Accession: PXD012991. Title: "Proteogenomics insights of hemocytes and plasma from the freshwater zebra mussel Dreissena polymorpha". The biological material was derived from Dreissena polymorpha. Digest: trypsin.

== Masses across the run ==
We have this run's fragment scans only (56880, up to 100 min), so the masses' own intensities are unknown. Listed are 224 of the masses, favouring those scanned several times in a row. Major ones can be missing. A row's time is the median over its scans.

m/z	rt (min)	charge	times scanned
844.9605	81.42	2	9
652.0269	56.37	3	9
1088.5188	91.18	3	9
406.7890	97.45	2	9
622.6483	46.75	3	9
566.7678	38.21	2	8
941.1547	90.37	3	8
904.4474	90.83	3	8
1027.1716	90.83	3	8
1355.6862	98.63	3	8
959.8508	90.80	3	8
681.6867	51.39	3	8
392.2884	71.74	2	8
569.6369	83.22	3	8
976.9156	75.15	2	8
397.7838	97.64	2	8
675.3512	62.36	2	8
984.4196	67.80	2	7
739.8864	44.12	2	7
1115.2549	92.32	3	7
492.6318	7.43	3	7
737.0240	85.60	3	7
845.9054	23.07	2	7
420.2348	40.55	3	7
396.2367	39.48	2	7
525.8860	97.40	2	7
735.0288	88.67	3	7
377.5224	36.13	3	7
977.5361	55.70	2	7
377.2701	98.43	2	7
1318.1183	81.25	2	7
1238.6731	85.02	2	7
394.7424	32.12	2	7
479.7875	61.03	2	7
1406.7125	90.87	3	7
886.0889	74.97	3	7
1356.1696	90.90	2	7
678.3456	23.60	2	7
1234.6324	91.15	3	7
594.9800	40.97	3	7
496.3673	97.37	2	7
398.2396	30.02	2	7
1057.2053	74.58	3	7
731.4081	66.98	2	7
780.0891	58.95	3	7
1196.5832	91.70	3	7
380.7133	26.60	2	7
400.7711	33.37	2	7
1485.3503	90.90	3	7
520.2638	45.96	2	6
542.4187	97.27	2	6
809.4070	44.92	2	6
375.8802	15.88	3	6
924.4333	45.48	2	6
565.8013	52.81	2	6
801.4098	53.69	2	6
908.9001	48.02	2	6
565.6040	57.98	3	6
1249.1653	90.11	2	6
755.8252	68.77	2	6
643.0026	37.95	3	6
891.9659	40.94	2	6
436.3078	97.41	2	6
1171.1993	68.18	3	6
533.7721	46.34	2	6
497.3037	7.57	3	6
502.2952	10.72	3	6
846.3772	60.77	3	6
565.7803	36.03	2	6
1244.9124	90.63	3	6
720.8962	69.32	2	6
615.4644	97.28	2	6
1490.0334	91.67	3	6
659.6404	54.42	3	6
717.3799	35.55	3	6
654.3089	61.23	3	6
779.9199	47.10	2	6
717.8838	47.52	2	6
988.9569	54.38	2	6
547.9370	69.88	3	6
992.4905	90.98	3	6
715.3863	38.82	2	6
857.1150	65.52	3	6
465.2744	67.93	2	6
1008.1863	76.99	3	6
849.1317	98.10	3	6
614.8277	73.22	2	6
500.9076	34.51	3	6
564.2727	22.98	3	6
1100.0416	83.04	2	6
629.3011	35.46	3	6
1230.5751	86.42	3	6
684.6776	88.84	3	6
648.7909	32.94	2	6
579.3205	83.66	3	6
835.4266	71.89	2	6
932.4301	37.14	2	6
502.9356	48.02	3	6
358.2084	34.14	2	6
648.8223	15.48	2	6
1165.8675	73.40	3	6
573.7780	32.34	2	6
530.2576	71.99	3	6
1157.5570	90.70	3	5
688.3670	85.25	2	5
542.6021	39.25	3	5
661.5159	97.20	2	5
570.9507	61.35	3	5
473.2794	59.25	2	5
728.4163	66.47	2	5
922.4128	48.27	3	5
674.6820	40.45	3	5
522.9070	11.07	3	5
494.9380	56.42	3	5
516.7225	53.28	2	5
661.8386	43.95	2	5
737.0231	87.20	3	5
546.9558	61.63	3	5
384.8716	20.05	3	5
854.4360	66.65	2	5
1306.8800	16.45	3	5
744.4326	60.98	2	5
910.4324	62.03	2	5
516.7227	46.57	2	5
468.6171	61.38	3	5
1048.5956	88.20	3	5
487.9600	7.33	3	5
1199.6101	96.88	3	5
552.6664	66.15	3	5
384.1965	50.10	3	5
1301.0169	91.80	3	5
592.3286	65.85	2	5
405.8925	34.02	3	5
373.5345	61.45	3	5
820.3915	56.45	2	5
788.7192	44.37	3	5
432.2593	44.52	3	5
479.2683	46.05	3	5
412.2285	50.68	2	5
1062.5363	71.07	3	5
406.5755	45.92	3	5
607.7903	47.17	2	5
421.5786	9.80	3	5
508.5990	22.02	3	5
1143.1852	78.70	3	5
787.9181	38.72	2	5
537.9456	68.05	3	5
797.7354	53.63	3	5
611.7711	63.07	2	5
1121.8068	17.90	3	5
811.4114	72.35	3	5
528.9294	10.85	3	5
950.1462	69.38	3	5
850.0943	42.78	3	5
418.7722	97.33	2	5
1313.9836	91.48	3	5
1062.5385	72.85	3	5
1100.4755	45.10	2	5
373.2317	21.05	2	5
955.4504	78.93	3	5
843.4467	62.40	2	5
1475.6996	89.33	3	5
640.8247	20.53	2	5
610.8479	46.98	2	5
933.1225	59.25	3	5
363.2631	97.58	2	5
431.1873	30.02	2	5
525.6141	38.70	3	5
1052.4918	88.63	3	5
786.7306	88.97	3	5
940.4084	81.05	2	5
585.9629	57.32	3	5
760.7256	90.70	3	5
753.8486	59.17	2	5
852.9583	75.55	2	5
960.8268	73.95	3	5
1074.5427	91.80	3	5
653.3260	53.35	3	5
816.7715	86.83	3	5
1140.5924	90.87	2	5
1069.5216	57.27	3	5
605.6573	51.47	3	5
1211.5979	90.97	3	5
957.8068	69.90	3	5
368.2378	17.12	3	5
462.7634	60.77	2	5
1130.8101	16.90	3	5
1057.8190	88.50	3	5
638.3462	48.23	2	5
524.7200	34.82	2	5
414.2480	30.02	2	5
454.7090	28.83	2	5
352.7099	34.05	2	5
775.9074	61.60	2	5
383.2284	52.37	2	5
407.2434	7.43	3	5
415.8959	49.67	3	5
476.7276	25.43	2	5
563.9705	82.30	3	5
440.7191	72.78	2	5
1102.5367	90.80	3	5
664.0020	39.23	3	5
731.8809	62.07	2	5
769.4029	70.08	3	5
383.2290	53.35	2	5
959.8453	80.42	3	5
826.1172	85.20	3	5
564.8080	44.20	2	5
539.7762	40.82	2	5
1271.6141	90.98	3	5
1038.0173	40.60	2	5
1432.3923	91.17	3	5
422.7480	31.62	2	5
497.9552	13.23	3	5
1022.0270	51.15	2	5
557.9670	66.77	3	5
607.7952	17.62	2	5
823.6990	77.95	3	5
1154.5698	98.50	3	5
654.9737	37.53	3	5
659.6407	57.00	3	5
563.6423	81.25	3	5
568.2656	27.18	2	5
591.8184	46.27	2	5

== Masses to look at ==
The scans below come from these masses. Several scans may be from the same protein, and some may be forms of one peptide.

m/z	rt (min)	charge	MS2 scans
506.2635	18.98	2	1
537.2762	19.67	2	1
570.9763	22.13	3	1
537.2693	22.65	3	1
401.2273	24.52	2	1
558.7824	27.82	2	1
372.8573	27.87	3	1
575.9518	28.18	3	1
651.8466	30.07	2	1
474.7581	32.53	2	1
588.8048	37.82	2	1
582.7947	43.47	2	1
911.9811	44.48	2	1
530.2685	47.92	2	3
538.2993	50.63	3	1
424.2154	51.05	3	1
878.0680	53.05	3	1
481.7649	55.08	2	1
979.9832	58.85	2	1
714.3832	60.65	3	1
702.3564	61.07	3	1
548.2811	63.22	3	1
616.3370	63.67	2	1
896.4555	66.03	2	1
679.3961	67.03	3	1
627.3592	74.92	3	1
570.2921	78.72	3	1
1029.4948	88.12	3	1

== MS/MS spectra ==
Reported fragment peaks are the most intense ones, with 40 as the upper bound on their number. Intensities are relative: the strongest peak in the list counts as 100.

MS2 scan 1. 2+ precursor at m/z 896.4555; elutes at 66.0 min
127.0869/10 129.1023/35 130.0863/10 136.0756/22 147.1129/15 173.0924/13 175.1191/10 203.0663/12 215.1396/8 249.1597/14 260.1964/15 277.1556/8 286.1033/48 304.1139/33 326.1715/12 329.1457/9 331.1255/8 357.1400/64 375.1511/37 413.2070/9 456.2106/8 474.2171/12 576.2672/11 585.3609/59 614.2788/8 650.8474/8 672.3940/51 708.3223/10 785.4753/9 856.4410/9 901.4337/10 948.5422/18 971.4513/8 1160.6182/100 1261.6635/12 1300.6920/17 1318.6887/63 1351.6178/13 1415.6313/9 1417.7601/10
Matched peaks: y1 +K at 147.11, y2 +L at 260.20, y5 +PEV at 585.36, y6 +S at 672.39, y7 +I at 785.48, y8 +Y at 948.54, y10 +PD at 1160.62, y11 +T at 1261.66, y12 +G at 1318.69, y13 +V at 1417.76, b2 +SD at 203.07, b3 +T at 304.11, b4 +A at 375.15, b5 +V at 474.22, y1-H2O at 129.10, y1-NH3 at 130.09, y12-H2O at 1300.69, y12-H2O^2 at 650.85, b3-H2O at 286.10, b4-H2O at 357.14, b5-H2O at 456.21, b7-H2O at 614.28, b14-H2O at 1415.63, int(TA) at 173.09, int(YI-CO) at 249.16, int(YI) at 277.16, int(PEV) at 326.17, int(PDYIS) at 576.27, imm Y at 136.08
Assignment: SDTAVGTPDYISPEVLK (99%)
Protein: non-specific serine/threonine protein kinase (DPMN_085435, A0A9D3YCQ6)

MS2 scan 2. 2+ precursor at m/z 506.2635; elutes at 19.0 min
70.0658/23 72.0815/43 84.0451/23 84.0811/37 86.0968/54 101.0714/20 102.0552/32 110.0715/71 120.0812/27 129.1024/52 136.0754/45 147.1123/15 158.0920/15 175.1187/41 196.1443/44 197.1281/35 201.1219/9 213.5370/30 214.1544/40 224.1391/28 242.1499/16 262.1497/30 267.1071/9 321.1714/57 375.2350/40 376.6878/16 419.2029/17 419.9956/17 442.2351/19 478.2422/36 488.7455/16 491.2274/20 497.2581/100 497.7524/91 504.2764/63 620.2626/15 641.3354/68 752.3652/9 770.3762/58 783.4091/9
Matched peaks: y1 +R at 175.12, y2 +S at 262.15, y3 +L at 375.24, y4 +E at 504.28, y5 +H at 641.34, y5^2 at 321.17, y6 +E at 770.38, y7^2 +L at 442.24, b2 +QL at 242.15, y1-NH3 at 158.09, y6-H2O at 752.37, y6-H2O^2 at 376.69, b2-H2O at 224.14, b4-NH3 at 491.23, b5-NH3 at 620.26, a1 at 101.07, a2 at 214.15, p-H2O^2 at 497.26, p-NH3^2 at 497.75, int(LS) at 201.12, int(EH) at 267.11, imm E-H2O at 84.05, imm L/I at 86.10, imm E at 102.06, imm H at 110.07
Assignment: QLEHELSR (99%)
Protein: non-specific serine/threonine protein kinase (DPMN_085435, A0A9D3YCQ6)

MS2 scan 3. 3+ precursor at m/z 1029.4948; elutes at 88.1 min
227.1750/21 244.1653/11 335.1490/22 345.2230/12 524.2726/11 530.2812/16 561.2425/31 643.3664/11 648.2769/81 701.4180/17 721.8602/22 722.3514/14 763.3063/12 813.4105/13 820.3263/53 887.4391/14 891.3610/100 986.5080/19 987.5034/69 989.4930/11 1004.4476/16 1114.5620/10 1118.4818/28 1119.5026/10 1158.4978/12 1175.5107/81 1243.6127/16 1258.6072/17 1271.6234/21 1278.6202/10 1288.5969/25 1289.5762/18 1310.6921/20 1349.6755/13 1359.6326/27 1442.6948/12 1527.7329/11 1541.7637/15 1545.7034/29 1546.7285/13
Matched peaks: y2 +C[Carbamidomethyl]R at 335.15, y4 +PE at 561.24, y5 +S at 648.28, y6 +D at 763.31, y7 +G at 820.33, y8 +A at 891.36, y9 +I at 1004.45, y10 +N at 1118.48, y11 +G at 1175.51, y12 +L at 1288.60, y13 +A at 1359.63, y14 +W at 1545.70, b2 +LL at 227.18, b5 +SSE at 530.28, b6 +I at 643.37, b8 +ED at 887.44, b9 +V at 986.51, b10 +Q at 1114.56, b11 +E at 1243.61, b13 +QA at 1442.69, b14 +V at 1541.76
Assignment: LLSSEIEDVQEQAVWALGNIAGDSPEC[Carbamidomethyl]R (99%)
Protein: Importin subunit alpha (DPMN_044997, A0A9D4D6W7)

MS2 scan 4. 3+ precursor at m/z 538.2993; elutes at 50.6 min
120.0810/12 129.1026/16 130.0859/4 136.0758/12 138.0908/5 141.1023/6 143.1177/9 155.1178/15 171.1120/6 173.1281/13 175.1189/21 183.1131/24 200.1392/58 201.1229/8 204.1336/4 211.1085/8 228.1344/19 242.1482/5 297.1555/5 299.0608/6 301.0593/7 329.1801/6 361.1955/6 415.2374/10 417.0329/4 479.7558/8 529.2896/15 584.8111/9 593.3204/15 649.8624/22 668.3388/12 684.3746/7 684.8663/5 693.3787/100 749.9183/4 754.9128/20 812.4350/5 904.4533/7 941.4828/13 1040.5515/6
Matched peaks: y1 +R at 175.12, y6^2 at 415.24, y7^2 +E at 479.76, y8^2 +V at 529.29, y9^2 +Q at 593.32, y10^2 +L at 649.86, y11^2 +S at 693.38, y12^2 +L at 749.92, b2 +NL at 228.13, y5-NH3 at 684.37, y6-NH3 at 812.44, y7-NH3 at 941.48, y8-NH3 at 1040.55, y9-NH3^2 at 584.81, y11-NH3^2 at 684.87, b2-NH3 at 211.11, b3-H2O at 297.16, a2 at 200.14, int(LS-CO) at 173.13, int(LS-H2O) at 183.11, int(LS) at 201.12, int(LQ) at 242.15, int(SLQ) at 329.18
Assignment: NLSLQVEQEIQRR (99%)
Protein: non-specific serine/threonine protein kinase (DPMN_085435, A0A9D3YCQ6)

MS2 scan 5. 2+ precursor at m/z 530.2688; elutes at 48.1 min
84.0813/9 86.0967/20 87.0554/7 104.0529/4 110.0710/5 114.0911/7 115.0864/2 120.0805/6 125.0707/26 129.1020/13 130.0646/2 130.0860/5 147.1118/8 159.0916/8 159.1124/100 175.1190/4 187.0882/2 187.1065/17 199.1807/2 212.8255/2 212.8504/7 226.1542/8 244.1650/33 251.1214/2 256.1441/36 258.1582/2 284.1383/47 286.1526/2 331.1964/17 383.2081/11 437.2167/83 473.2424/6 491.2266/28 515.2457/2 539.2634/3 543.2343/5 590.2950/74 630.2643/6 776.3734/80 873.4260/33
Matched peaks: y1 +K at 147.11, y2 +P at 244.17, y3 +S at 331.20, y4 +C[Carbamidomethyl] at 491.23, y5 +V at 590.30, y6 +W at 776.37, y7 +P at 873.43, y7^2 at 437.22, b2 +SV at 187.11, y1-H2O at 129.10, y1-NH3 at 130.09, y2-H2O at 226.15, a2 at 159.11, int(PW-CO) at 256.14, int(WV-CO) at 258.16, int(PW) at 284.14, int(WV) at 286.15, int(VPW) at 383.21, int(PWVC[Carbamidomethyl]) at 543.23, int(PWVC[Carbamidomethyl]S) at 630.26, imm K-NH3 at 84.08, imm W at 159.09
Assignment: SVPWVC[Carbamidomethyl]SPK (99%)
Protein: Uncharacterized protein (DPMN_017991, A0A9D4NHY1)

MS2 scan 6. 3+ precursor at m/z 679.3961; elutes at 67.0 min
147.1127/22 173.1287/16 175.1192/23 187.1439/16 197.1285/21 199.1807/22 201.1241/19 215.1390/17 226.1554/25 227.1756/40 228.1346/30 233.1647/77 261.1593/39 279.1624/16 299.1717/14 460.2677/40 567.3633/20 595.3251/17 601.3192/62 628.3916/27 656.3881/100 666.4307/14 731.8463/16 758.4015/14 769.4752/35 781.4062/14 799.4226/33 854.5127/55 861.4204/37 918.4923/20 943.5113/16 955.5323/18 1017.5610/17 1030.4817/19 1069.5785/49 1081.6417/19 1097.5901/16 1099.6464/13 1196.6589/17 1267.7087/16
Matched peaks: y1 +K at 147.11, y3^2 +II at 187.14, y5 +GH at 567.36, y6 +V at 666.43, y8 +ST at 854.51, y11 +GGI at 1081.64, y12 +D at 1196.66, y13 +A at 1267.71, b4 at 460.27, b5^2 +P at 279.16, b6 +V at 656.39, b7 +I at 769.48, b9 +AD at 955.53, b11 +GG at 1069.58, a6 at 628.39, int(GGI) at 228.13
Assignment: RFGVPVIADGGISTVGHIIK (99%)
Protein: IMP dehydrogenase/GMP reductase domain-containing protein (DPMN_121150, A0A9D4GLV9)

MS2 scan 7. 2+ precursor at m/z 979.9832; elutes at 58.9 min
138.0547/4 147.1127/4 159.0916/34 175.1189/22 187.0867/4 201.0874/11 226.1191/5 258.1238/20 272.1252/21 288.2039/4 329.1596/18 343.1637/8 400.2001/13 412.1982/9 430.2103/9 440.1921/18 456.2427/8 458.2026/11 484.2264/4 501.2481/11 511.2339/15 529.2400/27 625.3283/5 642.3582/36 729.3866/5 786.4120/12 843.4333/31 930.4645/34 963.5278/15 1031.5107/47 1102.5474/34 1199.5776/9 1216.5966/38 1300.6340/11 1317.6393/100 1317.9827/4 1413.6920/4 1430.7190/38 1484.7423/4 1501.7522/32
Matched peaks: y1 +R at 175.12, y2 +I at 288.20, y5 +PEQ at 642.36, y6 +S at 729.39, y7 +G at 786.41, y8 +G at 843.43, y9 +S at 930.46, y10 +T at 1031.51, y11 +A at 1102.55, y12 +N at 1216.60, y13 +T at 1317.64, y14 +I at 1430.72, y15 +A at 1501.75, b2 +EA at 201.09, b3 +A at 272.13, b4 +W at 458.20, b5 +A at 529.24, y5-NH3 at 625.33, y12-NH3 at 1199.58, y14-NH3 at 1413.69, y15-NH3 at 1484.74, b4-H2O at 440.19, b5-H2O at 511.23, a4 at 430.21, a5 at 501.25, int(AW) at 258.12, int(AAW) at 329.16, int(AAWA) at 400.20, imm W at 159.09
Assignment: EAAWAITNATSGGSPEQIR (99%)
Protein: Importin subunit alpha (DPMN_044997, A0A9D4D6W7)

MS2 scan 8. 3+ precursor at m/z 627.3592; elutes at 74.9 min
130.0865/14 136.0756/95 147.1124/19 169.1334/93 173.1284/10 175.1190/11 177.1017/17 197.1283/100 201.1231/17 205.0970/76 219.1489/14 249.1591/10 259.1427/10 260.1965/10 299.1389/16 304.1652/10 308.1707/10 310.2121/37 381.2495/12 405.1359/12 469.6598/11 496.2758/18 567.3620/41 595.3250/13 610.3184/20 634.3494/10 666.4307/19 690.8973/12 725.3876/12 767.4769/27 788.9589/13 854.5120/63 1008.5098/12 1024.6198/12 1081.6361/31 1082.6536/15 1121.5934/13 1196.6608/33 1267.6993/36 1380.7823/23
Relative to scan 6, this peptide measures about 156.11 Da lighter. Shared peaks include that scan's y1, y5, y6, y8, y11, y12 and y13. Moved by the same mass: scan 6's b4 to 304.17 (b3 here).
Matched peaks: y1 +K at 147.11, y2 +I at 260.20, y5 +GHI at 567.36, y6 +V at 666.43, y7 +T at 767.48, y8 +S at 854.51, y10 +GI at 1024.62, y11 +G at 1081.64, y12 +D at 1196.66, y13 +A at 1267.70, y13^2 at 634.35, y14 +I at 1380.78, y14^2 at 690.90, y16^2 +PV at 788.96, b2 +FG at 205.10, b3 +V at 304.17, y1-NH3 at 130.09, a2 at 177.10, int(VP-CO) at 169.13, int(IS-CO) at 173.13, int(VP) at 197.13, int(IS) at 201.12, int(GHI) at 308.17, int(PVI) at 310.21, int(PVIA) at 381.25, int(PVIAD) at 496.28
Assignment: FGVPVIADGGISTVGHIIK (99%)
Protein: IMP dehydrogenase/GMP reductase domain-containing protein (DPMN_121150, A0A9D4GLV9)

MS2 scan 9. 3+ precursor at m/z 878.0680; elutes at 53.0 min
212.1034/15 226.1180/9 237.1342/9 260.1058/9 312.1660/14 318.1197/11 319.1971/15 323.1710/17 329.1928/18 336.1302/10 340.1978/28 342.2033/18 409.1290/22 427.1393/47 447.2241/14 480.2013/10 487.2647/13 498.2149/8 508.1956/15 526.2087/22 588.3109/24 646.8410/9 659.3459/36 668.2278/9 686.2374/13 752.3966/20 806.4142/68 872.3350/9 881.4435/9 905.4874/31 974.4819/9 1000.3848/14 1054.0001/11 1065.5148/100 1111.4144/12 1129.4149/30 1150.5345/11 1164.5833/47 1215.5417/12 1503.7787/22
Matched peaks: y3 +PGR at 329.19, y5 +SA at 487.26, y6 +T at 588.31, y7 +A at 659.35, y8 +F at 806.41, y9 +V at 905.49, y10 +C[Carbamidomethyl] at 1065.51, y11 +V at 1164.58, y12^2 +K at 646.84, y14 +PN at 1503.78, y14^2 at 752.40, y19^2 at 1054.00, b3 +EC[Carbamidomethyl]H at 427.14, b4 +V at 526.21, b5 +C[Carbamidomethyl] at 686.24, b8 +WGA at 1000.38, b9 +E at 1129.41, y3-NH3 at 312.17, b3-H2O at 409.13, b4-H2O at 508.20, b5-H2O at 668.23, b9-H2O at 1111.41, a4 at 498.21, int(PN) at 212.10, int(APG) at 226.12, int(HV) at 237.13, int(VC[Carbamidomethyl]) at 260.11, int(PNK) at 340.20
Assignment: EC[Carbamidomethyl]HVC[Carbamidomethyl]WGAEPNKVC[Carbamidomethyl]VFATSAPGR (99%)
Protein: Uncharacterized protein (DPMN_017991, A0A9D4NHY1)

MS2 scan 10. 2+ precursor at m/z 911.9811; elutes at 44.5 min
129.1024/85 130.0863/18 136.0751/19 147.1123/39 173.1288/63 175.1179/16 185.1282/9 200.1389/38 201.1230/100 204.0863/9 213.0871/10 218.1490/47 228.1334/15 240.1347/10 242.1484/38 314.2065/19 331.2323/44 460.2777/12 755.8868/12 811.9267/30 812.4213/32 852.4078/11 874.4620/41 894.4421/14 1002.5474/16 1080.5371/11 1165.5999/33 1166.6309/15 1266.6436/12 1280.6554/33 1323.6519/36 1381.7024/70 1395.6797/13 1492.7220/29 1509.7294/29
Matched peaks: y1 +K at 147.11, y2 +A at 218.15, y3 +L at 331.23, y4 +E at 460.28, y8 at 874.46, y9 +K at 1002.55, y10 +Y at 1165.60, y11 +D at 1280.66, y12 +T at 1381.70, y13 +Q at 1509.73, y14^2 +I at 811.93, b2 +SL at 201.12, b3 +I at 314.21, b13 at 1492.72, y1-H2O at 129.10, y1-NH3 at 130.09, y2-H2O at 200.14, a2 at 173.13, int(LA) at 185.13, int(IQ) at 242.15, imm Y at 136.08, y14^2 13C at 812.42
Assignment: SLIQTDYKNQTAELAK (99%)
Protein: non-specific serine/threonine protein kinase (DPMN_085435, A0A9D3YCQ6)

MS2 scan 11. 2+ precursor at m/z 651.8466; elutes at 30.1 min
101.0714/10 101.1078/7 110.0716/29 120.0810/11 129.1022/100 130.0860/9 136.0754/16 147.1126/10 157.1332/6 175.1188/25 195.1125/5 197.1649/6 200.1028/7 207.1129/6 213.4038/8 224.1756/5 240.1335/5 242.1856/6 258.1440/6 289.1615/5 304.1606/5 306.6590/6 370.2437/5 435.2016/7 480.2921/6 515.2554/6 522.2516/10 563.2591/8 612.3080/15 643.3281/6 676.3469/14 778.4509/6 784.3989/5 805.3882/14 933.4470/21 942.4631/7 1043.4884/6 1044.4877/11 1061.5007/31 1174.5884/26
Matched peaks: y1 +R at 175.12, y2 +E at 304.16, y3 +M at 435.20, y4 +Q at 563.26, y5 +L at 676.35, y6 +E at 805.39, y7 +Q at 933.45, y8 +Q at 1061.50, y9 +L at 1174.59, b2 +KL at 242.19, b3 +Q at 370.24, y8-H2O at 1043.49, y8-NH3 at 1044.49, y8-H2O^2 at 522.25, b2-H2O at 224.18, b4-H2O at 480.29, a1 at 101.11, p-NH3^2 at 643.33, imm Q at 101.07
Assignment: KLQQELQMER (99%)
Protein: non-specific serine/threonine protein kinase (DPMN_085435, A0A9D3YCQ6)

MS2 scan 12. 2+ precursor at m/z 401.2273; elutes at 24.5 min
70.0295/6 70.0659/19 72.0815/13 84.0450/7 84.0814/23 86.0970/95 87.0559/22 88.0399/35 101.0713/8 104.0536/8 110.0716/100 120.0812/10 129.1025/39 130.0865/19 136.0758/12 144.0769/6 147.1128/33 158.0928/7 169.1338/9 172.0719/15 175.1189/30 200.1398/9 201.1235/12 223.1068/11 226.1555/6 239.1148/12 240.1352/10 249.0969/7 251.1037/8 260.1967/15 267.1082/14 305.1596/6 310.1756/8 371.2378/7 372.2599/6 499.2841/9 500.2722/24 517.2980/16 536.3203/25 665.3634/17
Matched peaks: y1 +K at 147.11, y2 +I at 260.20, y4 +QE at 517.30, b2 +NG at 172.07, y1-H2O at 129.10, y1-NH3 at 130.09, y4-H2O at 499.28, y4-NH3 at 500.27, a1 at 87.06, a2 at 144.08, imm E-H2O at 84.05, imm K-NH3 at 84.08, imm L/I at 86.10, imm Q at 101.07
Assignment: NGIQEIK (99%)
Protein: non-specific serine/threonine protein kinase (DPMN_085435, A0A9D3YCQ6)

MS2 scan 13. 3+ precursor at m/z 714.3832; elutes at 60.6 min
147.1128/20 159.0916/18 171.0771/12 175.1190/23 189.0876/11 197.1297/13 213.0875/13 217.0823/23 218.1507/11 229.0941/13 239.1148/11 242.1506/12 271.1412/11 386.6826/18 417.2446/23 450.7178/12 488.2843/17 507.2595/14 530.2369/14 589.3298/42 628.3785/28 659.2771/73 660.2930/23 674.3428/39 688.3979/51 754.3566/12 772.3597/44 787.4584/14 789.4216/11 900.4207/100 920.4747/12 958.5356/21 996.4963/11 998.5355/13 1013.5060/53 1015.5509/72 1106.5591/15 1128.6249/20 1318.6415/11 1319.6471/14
Matched peaks: y1 +K at 147.11, y2 +A at 218.15, y4 +AQ at 417.24, y5 +A at 488.28, y6 +T at 589.33, y7 +V at 688.40, y8 +V at 787.46, y10 +GN at 958.54, y11 +G at 1015.55, y12 +I at 1128.62, b2 +HT at 239.11, b4 +YQ at 530.24, b5 +E at 659.28, b6 +I at 772.36, b6^2 at 386.68, b7 +Q at 900.42, b7^2 at 450.72, b8 +I at 1013.51, b8^2 at 507.26, y11-NH3 at 998.54, b6-H2O at 754.36, b8-NH3 at 996.50, int(GGN) at 229.09, int(IQ) at 242.15, int(GNV) at 271.14
Assignment: HTYQEIQIIGGNVVTAAQAK (99%)
Protein: IMP dehydrogenase/GMP reductase domain-containing protein (DPMN_121150, A0A9D4GLV9)

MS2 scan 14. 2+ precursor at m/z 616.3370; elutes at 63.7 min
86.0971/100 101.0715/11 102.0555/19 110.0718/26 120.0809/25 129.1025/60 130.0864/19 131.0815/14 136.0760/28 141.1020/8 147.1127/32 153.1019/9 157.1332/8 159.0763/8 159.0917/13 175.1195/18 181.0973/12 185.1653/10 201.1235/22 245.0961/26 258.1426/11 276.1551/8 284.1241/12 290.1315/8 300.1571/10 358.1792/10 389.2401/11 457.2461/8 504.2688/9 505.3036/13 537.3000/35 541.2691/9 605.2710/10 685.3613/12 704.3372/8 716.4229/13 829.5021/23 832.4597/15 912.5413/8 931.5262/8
Matched peaks: y1 +K at 147.11, y2 +E at 276.16, y3 +I at 389.24, y4 +D at 504.27, y6 +VL at 716.42, y7 +L at 829.50, y9^2 +PM[Oxidation] at 537.30, b2 +SA at 159.08, y1-H2O at 129.10, y1-NH3 at 130.09, y2-H2O at 258.14, y8-CH4SO at 912.54, y9-CH4SO^2 at 505.30, a2 at 131.08, int(PM[Oxidation]L) at 358.18, int(PM[Oxidation]LV) at 457.25, int(PM[Oxidation]LVLD) at 685.36, imm L/I at 86.10, imm E at 102.06
Assignment: SAPM[Oxidation]LVLDIEK (99%)
Protein: non-specific serine/threonine protein kinase (DPMN_085435, A0A9D3YCQ6)

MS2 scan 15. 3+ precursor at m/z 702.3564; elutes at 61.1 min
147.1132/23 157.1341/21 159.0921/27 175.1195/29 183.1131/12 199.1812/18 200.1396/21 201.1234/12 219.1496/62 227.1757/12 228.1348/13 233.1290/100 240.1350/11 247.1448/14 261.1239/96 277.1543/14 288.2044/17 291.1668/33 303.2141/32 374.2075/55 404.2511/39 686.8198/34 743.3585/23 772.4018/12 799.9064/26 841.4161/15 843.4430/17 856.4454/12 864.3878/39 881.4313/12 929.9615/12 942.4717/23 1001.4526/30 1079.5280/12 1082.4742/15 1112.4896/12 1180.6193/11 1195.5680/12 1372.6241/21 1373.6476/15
Matched peaks: y1 +K at 147.11, y3 +GS at 291.17, y4 +I at 404.25, y8 at 864.39, y9 +H at 1001.45, y13 at 1372.62, y13^2 at 686.82, y14^2 +I at 743.36, y15^2 +L at 799.91, y16^2 +Y at 881.43, y17^2 +P at 929.96, b2 +FV at 247.14, y10-NH3 at 1112.49, a2 at 219.15, int(PYL) at 374.21
Assignment: FVPYLISGVQHGC[Carbamidomethyl]QDIGSK (99%)
Protein: IMP dehydrogenase/GMP reductase domain-containing protein (DPMN_121150, A0A9D4GLV9)

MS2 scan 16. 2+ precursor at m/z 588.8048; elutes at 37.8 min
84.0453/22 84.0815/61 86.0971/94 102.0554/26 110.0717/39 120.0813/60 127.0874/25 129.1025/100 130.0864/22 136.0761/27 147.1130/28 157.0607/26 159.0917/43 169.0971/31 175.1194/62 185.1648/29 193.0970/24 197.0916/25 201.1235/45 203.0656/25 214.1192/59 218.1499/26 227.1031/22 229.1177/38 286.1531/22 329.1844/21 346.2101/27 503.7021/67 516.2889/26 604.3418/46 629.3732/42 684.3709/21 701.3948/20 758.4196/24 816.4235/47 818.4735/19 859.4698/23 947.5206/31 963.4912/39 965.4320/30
Matched peaks: y1 +K at 147.11, y2 +A at 218.15, y3 +Q at 346.21, y6 +QNI at 701.39, y7 +D at 816.42, y8 +F at 963.49, b2 +VN at 214.12, y1-H2O at 129.10, y1-NH3 at 130.09, y2-NH3 at 201.12, y3-NH3 at 329.18, y6-NH3 at 684.37, b2-NH3 at 197.09, imm Q-NH3 at 84.05, imm K-NH3 at 84.08, imm L/I at 86.10, imm F at 120.08
Assignment: VNFDQNIQAK (99%)
Protein: non-specific serine/threonine protein kinase (DPMN_085435, A0A9D3YCQ6)

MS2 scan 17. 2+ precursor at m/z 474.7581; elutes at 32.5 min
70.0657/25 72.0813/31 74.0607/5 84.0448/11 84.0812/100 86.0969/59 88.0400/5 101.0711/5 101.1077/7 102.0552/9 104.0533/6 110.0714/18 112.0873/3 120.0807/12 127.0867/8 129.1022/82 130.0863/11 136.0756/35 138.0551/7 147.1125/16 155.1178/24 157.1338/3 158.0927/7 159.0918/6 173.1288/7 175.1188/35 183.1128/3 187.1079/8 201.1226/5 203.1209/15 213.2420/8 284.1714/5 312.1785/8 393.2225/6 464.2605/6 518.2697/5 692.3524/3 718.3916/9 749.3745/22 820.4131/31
Matched peaks: y1 +R at 175.12, y6 at 692.35, y8 +GA at 820.41, y1-NH3 at 158.09, a1 at 101.11, imm T at 74.06, imm E-H2O at 84.04, imm K-NH3 at 84.08, imm L/I at 86.10, imm E at 102.06, imm R-NH3 at 112.09
Assignment: KGASTSELR (90%)
Protein: non-specific serine/threonine protein kinase (DPMN_085435, A0A9D3YCQ6)

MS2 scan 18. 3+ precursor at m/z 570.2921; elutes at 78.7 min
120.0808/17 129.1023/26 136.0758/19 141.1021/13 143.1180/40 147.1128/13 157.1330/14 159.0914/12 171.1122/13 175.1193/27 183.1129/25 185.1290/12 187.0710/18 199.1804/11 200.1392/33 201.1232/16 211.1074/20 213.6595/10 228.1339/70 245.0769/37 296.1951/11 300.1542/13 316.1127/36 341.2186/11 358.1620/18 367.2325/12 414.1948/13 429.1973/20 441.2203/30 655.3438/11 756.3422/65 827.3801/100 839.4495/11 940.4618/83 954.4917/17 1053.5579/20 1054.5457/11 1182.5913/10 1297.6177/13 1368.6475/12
Matched peaks: y1 +R at 175.12, y3 +HE at 441.22, y5 +WE at 756.34, y6 +A at 827.38, y6^2 at 414.19, y7 +L at 940.46, y8 +I at 1053.56, y9 +E at 1182.59, y10 +D at 1297.62, y11 +A at 1368.65, b2 +IN at 228.13, b3 +L at 341.22, b2-NH3 at 211.11, a2 at 200.14, int(LA-CO) at 157.13, int(LA) at 185.13, int(AD) at 187.07, int(DE) at 245.08, int(LAD) at 300.15, int(ADE) at 316.11, int(DEI) at 358.16, int(LADE) at 429.20, imm W at 159.09
Assignment: INLADEILAWEHER (99%)
Protein: BOS complex subunit NCLN (DPMN_110669, A0A9D4QNA9)

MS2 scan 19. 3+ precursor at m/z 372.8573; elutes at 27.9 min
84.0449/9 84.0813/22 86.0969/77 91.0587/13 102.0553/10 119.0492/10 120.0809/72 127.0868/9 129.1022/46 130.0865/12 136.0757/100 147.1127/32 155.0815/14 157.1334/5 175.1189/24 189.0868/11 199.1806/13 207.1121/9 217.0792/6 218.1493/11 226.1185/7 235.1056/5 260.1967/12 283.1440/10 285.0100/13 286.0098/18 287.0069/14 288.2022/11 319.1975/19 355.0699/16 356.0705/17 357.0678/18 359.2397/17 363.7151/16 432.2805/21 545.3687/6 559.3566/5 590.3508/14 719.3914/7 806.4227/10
Matched peaks: y1 +K at 147.11, y2 +L at 260.20, y5 +SDK at 590.35, y6 +E at 719.39, y7 +S at 806.42, y1-H2O at 129.10, y1-NH3 at 130.09, a2 at 283.14, int(FS-CO) at 207.11, int(FS) at 235.11, imm E-H2O at 84.04, imm K-NH3 at 84.08, imm L/I at 86.10, imm E at 102.06, imm F at 120.08, imm Y at 136.08
Assignment: YFSESDKLK (99%)
Protein: IMP dehydrogenase/GMP reductase domain-containing protein (DPMN_121150, A0A9D4GLV9)

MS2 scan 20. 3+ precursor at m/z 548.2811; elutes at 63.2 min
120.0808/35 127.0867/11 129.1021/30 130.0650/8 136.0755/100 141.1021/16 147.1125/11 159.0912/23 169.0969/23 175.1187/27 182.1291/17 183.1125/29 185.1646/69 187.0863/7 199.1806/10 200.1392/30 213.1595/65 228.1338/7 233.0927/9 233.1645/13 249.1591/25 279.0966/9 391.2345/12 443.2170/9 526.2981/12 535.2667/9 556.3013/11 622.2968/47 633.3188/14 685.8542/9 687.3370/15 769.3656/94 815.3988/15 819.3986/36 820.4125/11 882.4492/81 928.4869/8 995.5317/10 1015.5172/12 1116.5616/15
Matched peaks: y1 +R at 175.12, y3 +HM at 443.22, y4 +L at 556.30, y5 +M at 687.34, y6 +Q at 815.40, y7 +L at 928.49, y8 +S at 1015.52, y9 +T at 1116.56, b2 +QV at 228.13, a2 at 200.14
Assignment: QVPAMTSLQMLHMR (90%)
Protein: Uncharacterized protein (DPMN_035118, A0A9D4RLL0)

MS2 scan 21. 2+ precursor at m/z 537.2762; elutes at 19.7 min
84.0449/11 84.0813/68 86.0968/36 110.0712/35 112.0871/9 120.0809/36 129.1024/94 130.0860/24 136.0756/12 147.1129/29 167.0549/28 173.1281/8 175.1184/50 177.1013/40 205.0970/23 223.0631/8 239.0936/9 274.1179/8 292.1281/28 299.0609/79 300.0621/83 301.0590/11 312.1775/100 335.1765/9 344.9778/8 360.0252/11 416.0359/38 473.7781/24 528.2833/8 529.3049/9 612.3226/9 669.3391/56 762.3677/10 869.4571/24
Matched peaks: y1 +R at 175.12, y2 +H at 312.18, y5 +GKD at 612.32, y6 +G at 669.34, y6^2 at 335.18, y8 +SL at 869.46, b2 +GF at 205.10, b3 +S at 292.13, b8 at 762.37, b3-H2O at 274.12, a2 at 177.10, imm K-NH3 at 84.08, imm L/I at 86.10, imm H at 110.07, imm R-NH3 at 112.09, imm F at 120.08
Assignment: GFSLGGKDHR (99%)
Protein: RNA-binding protein 15 (DPMN_004839, A0A9D4MTE4)

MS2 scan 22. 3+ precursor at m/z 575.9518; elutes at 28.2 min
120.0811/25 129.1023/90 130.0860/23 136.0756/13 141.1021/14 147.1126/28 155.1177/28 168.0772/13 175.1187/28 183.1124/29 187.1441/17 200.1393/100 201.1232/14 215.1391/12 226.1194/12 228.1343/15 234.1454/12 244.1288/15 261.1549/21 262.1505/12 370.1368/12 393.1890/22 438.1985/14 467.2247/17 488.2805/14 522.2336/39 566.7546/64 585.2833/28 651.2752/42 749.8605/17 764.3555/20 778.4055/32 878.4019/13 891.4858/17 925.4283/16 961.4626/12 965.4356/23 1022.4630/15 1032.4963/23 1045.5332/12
Matched peaks: y1 +K at 147.11, y2 +N at 261.15, y4 +LN at 488.28, y8 at 961.46, y9 +A at 1032.50, y10^2 +H at 585.28, y13^2 +DTL at 749.86, b2 +NI at 228.13, y1-H2O at 129.10, y1-NH3 at 130.09, y2-NH3 at 244.13, a2 at 200.14, int(DTLH) at 467.22
Assignment: NIDTLHADKDDLNNK (99%)
Protein: a variant or close relative of non-specific serine/threonine protein kinase (DPMN_085435, A0A9D3YCQ6)

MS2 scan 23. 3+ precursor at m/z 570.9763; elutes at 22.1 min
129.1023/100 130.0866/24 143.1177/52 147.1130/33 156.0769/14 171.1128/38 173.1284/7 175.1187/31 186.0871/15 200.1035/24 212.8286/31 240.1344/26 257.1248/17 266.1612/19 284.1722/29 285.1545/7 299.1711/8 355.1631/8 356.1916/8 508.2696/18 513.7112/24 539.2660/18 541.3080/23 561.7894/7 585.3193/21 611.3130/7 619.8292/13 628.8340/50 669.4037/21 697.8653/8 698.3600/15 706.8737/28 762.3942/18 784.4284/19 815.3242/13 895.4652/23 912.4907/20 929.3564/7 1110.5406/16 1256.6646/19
Matched peaks: y1 +K at 147.11, y2 +H at 284.17, y5 +GSI at 541.31, y6 +K at 669.40, y7 +D at 784.43, y8 +Q at 912.49, y11^2 +GSI at 585.32, y12 +S at 1256.66, y12^2 at 628.83, y14^2 +GV at 706.87, b2 +VA at 171.11, b3 +Q at 299.17, b4 +G at 356.19, y1-H2O at 129.10, y1-NH3 at 130.09, y2-H2O at 266.16, y8-NH3 at 895.47, y12-H2O^2 at 619.83, y14-H2O^2 at 697.87, y14-NH3^2 at 698.36, y15-NH3^2 at 762.39, a2 at 143.12, int(QG) at 186.09, int(AQ) at 200.10, int(AQG) at 257.12, int(QGV) at 285.15
Assignment: VAQGVSGSIQDKGSIHK (99%)
Protein: IMP dehydrogenase/GMP reductase domain-containing protein (DPMN_121150, A0A9D4GLV9)

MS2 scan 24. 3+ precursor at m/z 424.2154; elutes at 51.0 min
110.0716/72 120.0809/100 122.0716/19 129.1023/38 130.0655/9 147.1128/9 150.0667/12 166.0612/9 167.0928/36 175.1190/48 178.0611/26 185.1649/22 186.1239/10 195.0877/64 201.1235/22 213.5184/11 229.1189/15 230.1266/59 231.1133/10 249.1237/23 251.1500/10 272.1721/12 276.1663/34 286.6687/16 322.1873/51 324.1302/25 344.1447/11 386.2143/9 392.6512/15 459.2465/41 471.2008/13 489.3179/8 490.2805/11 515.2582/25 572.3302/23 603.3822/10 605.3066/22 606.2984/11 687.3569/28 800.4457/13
Matched peaks: y1 +R at 175.12, y2 +F at 322.19, y3 +H at 459.25, y3^2 at 230.13, y4 +L at 572.33, y4^2 at 286.67, y5 +D at 687.36, y6 +I at 800.45, b2 +GH at 195.09, b3 +E at 324.13, b4 +F at 471.20, a2 at 167.09, int(ID-CO) at 201.12, int(ID) at 229.12, int(LH) at 251.15, imm H at 110.07, imm F at 120.08
Assignment: GHEFIDLHFR (99%)
Protein: non-specific serine/threonine protein kinase (DPMN_085435, A0A9D3YCQ6)

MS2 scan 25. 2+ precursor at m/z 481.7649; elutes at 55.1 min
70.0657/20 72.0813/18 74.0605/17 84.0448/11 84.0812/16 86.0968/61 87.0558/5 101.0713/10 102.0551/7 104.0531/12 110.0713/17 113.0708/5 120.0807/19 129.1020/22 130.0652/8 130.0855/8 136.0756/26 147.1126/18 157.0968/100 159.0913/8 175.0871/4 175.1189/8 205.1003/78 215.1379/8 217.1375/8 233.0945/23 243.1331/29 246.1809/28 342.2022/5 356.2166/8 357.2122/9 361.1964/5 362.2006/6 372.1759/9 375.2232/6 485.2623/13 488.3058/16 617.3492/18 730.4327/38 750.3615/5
Matched peaks: y1 +K at 147.11, y2 +V at 246.18, y3 +E at 375.22, y4 +L at 488.31, y5 +E at 617.35, y6 +L at 730.43, b2 +TM at 233.09, y1-H2O at 129.10, y1-NH3 at 130.09, y3-H2O at 357.21, a1 at 74.06, a2 at 205.10, int(LE-CO) at 215.14, int(LE) at 243.13, int(LEV) at 342.20, int(LEL) at 356.22, int(ELE) at 372.18, int(LELE) at 485.26, imm V at 72.08, imm E-H2O at 84.04, imm K-NH3 at 84.08, imm L/I at 86.10, imm E at 102.06, imm M at 104.05
Assignment: TMLELEVK (99%)
Protein: non-specific serine/threonine protein kinase (DPMN_085435, A0A9D3YCQ6)

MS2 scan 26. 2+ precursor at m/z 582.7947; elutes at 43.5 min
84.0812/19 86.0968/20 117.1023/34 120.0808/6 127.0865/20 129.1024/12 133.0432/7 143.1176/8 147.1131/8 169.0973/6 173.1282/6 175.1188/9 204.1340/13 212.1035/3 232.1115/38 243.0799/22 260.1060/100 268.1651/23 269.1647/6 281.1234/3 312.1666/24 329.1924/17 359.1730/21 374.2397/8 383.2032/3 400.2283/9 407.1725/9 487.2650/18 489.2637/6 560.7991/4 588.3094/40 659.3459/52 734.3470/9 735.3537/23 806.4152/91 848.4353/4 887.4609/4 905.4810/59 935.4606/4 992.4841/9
Compared with scan 9, the neutral mass is about 1467.61 Da lighter. Shared peaks include scan 9's y3, y5, y6, y7, y8 and y9.
Matched peaks: y1 +R at 175.12, y3 +PG at 329.19, y4 +A at 400.23, y5 +S at 487.27, y6 +T at 588.31, y7 +A at 659.35, y8 +F at 806.42, y9 +V at 905.48, b2 +VC[Carbamidomethyl] at 260.11, b3 +V at 359.17, y3-NH3 at 312.17, y4-NH3 at 383.20, a2 at 232.11, int(AP) at 169.10, int(C[Carbamidomethyl]VF) at 407.17, imm F at 120.08, imm C(cam) at 133.04
Assignment: VC[Carbamidomethyl]VFATSAPGR (99%)
Protein: Uncharacterized protein (DPMN_017991, A0A9D4NHY1)

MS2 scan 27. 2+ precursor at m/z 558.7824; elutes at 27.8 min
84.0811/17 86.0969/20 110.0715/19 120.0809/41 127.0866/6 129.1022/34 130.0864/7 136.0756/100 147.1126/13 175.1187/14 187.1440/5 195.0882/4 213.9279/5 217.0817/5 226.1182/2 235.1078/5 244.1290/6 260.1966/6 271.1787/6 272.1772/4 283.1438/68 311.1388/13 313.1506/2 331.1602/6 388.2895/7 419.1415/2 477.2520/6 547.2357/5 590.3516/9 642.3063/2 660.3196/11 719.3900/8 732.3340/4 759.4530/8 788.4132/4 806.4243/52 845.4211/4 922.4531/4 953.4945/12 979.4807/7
Same neutral mass as scan 19, in a different charge state and at about the same time. The peaks in common include that scan's y1, y2, y5, y6 and y7.
Matched peaks: y1 +K at 147.11, y2 +L at 260.20, y3 +K at 388.29, y5 +SD at 590.35, y6 +E at 719.39, y7 +S at 806.42, y8 +F at 953.49, y8^2 at 477.25, b2 +YF at 311.14, y1-H2O at 129.10, y1-NH3 at 130.09, y7-H2O at 788.41, a2 at 283.14, int(SE) at 217.08, int(FS) at 235.11, int(DK) at 244.13, int(SDK-H2O) at 313.15, int(SDK) at 331.16, int(SESD) at 419.14, imm K-NH3 at 84.08, imm L/I at 86.10, imm F at 120.08, imm Y at 136.08
Assignment: YFSESDKLK (99%)
Protein: IMP dehydrogenase/GMP reductase domain-containing protein (DPMN_121150, A0A9D4GLV9)

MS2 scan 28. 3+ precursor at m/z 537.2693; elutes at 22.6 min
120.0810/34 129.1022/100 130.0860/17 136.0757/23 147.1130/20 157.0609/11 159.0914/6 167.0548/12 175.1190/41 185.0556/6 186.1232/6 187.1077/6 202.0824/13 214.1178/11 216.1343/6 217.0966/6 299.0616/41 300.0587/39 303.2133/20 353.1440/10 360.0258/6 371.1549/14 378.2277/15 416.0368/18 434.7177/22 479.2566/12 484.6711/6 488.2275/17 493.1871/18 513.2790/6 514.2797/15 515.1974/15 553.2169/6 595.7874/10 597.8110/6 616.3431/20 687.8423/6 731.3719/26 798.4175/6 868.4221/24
Matched peaks: y1 +R at 175.12, y2 +K at 303.21, y5 +SPE at 616.34, y6 +D at 731.37, y7 +H at 868.42, y7^2 at 434.72, y10^2 +VNI at 597.81, b2 +SN at 202.08, b2-NH3 at 185.06
Assignment: SNDVVNIHDSPEKR (99%)
Protein: small monomeric GTPase (DPMN_159698, A0A9D4IQZ4)

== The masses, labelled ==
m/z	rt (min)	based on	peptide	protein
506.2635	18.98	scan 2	QLEHELSR	non-specific serine/threonine protein kinase (A0A9D3YCQ6)
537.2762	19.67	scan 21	GFSLGGKDHR	RNA-binding protein 15 (A0A9D4MTE4)
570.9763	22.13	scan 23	VAQGVSGSIQDKGSIHK	IMP dehydrogenase/GMP reductase domain-containing protein (A0A9D4GLV9)
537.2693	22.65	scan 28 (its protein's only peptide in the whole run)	SNDVVNIHDSPEKR	small monomeric GTPase (A0A9D4IQZ4) (rests on one peptide)
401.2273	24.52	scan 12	NGIQEIK	non-specific serine/threonine protein kinase (A0A9D3YCQ6)
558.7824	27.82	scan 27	YFSESDKLK	IMP dehydrogenase/GMP reductase domain-containing protein (A0A9D4GLV9)
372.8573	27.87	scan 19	YFSESDKLK	IMP dehydrogenase/GMP reductase domain-containing protein (A0A9D4GLV9)
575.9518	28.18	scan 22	NIDTLHADKDDLNNK	a variant or close relative of non-specific serine/threonine protein kinase (A0A9D3YCQ6)
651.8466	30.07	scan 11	KLQQELQMER	non-specific serine/threonine protein kinase (A0A9D3YCQ6)
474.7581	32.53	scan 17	KGASTSELR	non-specific serine/threonine protein kinase (A0A9D3YCQ6)
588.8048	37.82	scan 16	VNFDQNIQAK	non-specific serine/threonine protein kinase (A0A9D3YCQ6)
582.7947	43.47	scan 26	VC[Carbamidomethyl]VFATSAPGR	Uncharacterized protein (A0A9D4NHY1)
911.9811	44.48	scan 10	SLIQTDYKNQTAELAK	non-specific serine/threonine protein kinase (A0A9D3YCQ6)
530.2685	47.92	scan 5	SVPWVC[Carbamidomethyl]SPK	Uncharacterized protein (A0A9D4NHY1)
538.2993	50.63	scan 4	NLSLQVEQEIQRR	non-specific serine/threonine protein kinase (A0A9D3YCQ6)
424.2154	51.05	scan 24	GHEFIDLHFR	non-specific serine/threonine protein kinase (A0A9D3YCQ6)
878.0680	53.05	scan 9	EC[Carbamidomethyl]HVC[Carbamidomethyl]WGAEPNKVC[Carbamidomethyl]VFATSAPGR	Uncharacterized protein (A0A9D4NHY1)
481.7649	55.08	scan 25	TMLELEVK	non-specific serine/threonine protein kinase (A0A9D3YCQ6)
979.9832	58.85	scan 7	EAAWAITNATSGGSPEQIR	Importin subunit alpha (A0A9D4D6W7)
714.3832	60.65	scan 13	HTYQEIQIIGGNVVTAAQAK	IMP dehydrogenase/GMP reductase domain-containing protein (A0A9D4GLV9)
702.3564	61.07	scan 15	FVPYLISGVQHGC[Carbamidomethyl]QDIGSK	IMP dehydrogenase/GMP reductase domain-containing protein (A0A9D4GLV9)
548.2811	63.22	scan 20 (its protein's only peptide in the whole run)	QVPAMTSLQMLHMR	Uncharacterized protein (A0A9D4RLL0) (rests on one peptide)
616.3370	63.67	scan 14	SAPM[Oxidation]LVLDIEK	non-specific serine/threonine protein kinase (A0A9D3YCQ6)
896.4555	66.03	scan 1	SDTAVGTPDYISPEVLK	non-specific serine/threonine protein kinase (A0A9D3YCQ6)
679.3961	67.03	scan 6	RFGVPVIADGGISTVGHIIK	IMP dehydrogenase/GMP reductase domain-containing protein (A0A9D4GLV9)
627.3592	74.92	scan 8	FGVPVIADGGISTVGHIIK	IMP dehydrogenase/GMP reductase domain-containing protein (A0A9D4GLV9)
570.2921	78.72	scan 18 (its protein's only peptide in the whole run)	INLADEILAWEHER	BOS complex subunit NCLN (A0A9D4QNA9) (rests on one peptide)
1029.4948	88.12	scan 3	LLSSEIEDVQEQAVWALGNIAGDSPEC[Carbamidomethyl]R	Importin subunit alpha (A0A9D4D6W7)

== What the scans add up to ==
- Scans 1, 2, 4, 10, 11, 12, 14, 16, 17, 22, 24 and 25: 12 peptides of non-specific serine/threonine protein kinase (DPMN_085435, A0A9D3YCQ6) or of its close relatives.
- Scans 3 and 7: 2 peptides of Importin subunit alpha (DPMN_044997, A0A9D4D6W7). These scans cover residues 173-200 and 395-413 of its 534 residues.
- Scans 5, 9 and 26: 3 peptides of Uncharacterized protein (DPMN_017991, A0A9D4NHY1). These scans cover residues 56-87 of its 179 residues.
- Scans 6, 8, 13, 15, 19, 23 and 27: 6 peptides of IMP dehydrogenase/GMP reductase domain-containing protein (DPMN_121150, A0A9D4GLV9). These scans cover residues 85-104, 149-168 and 223-267 of its 307 residues.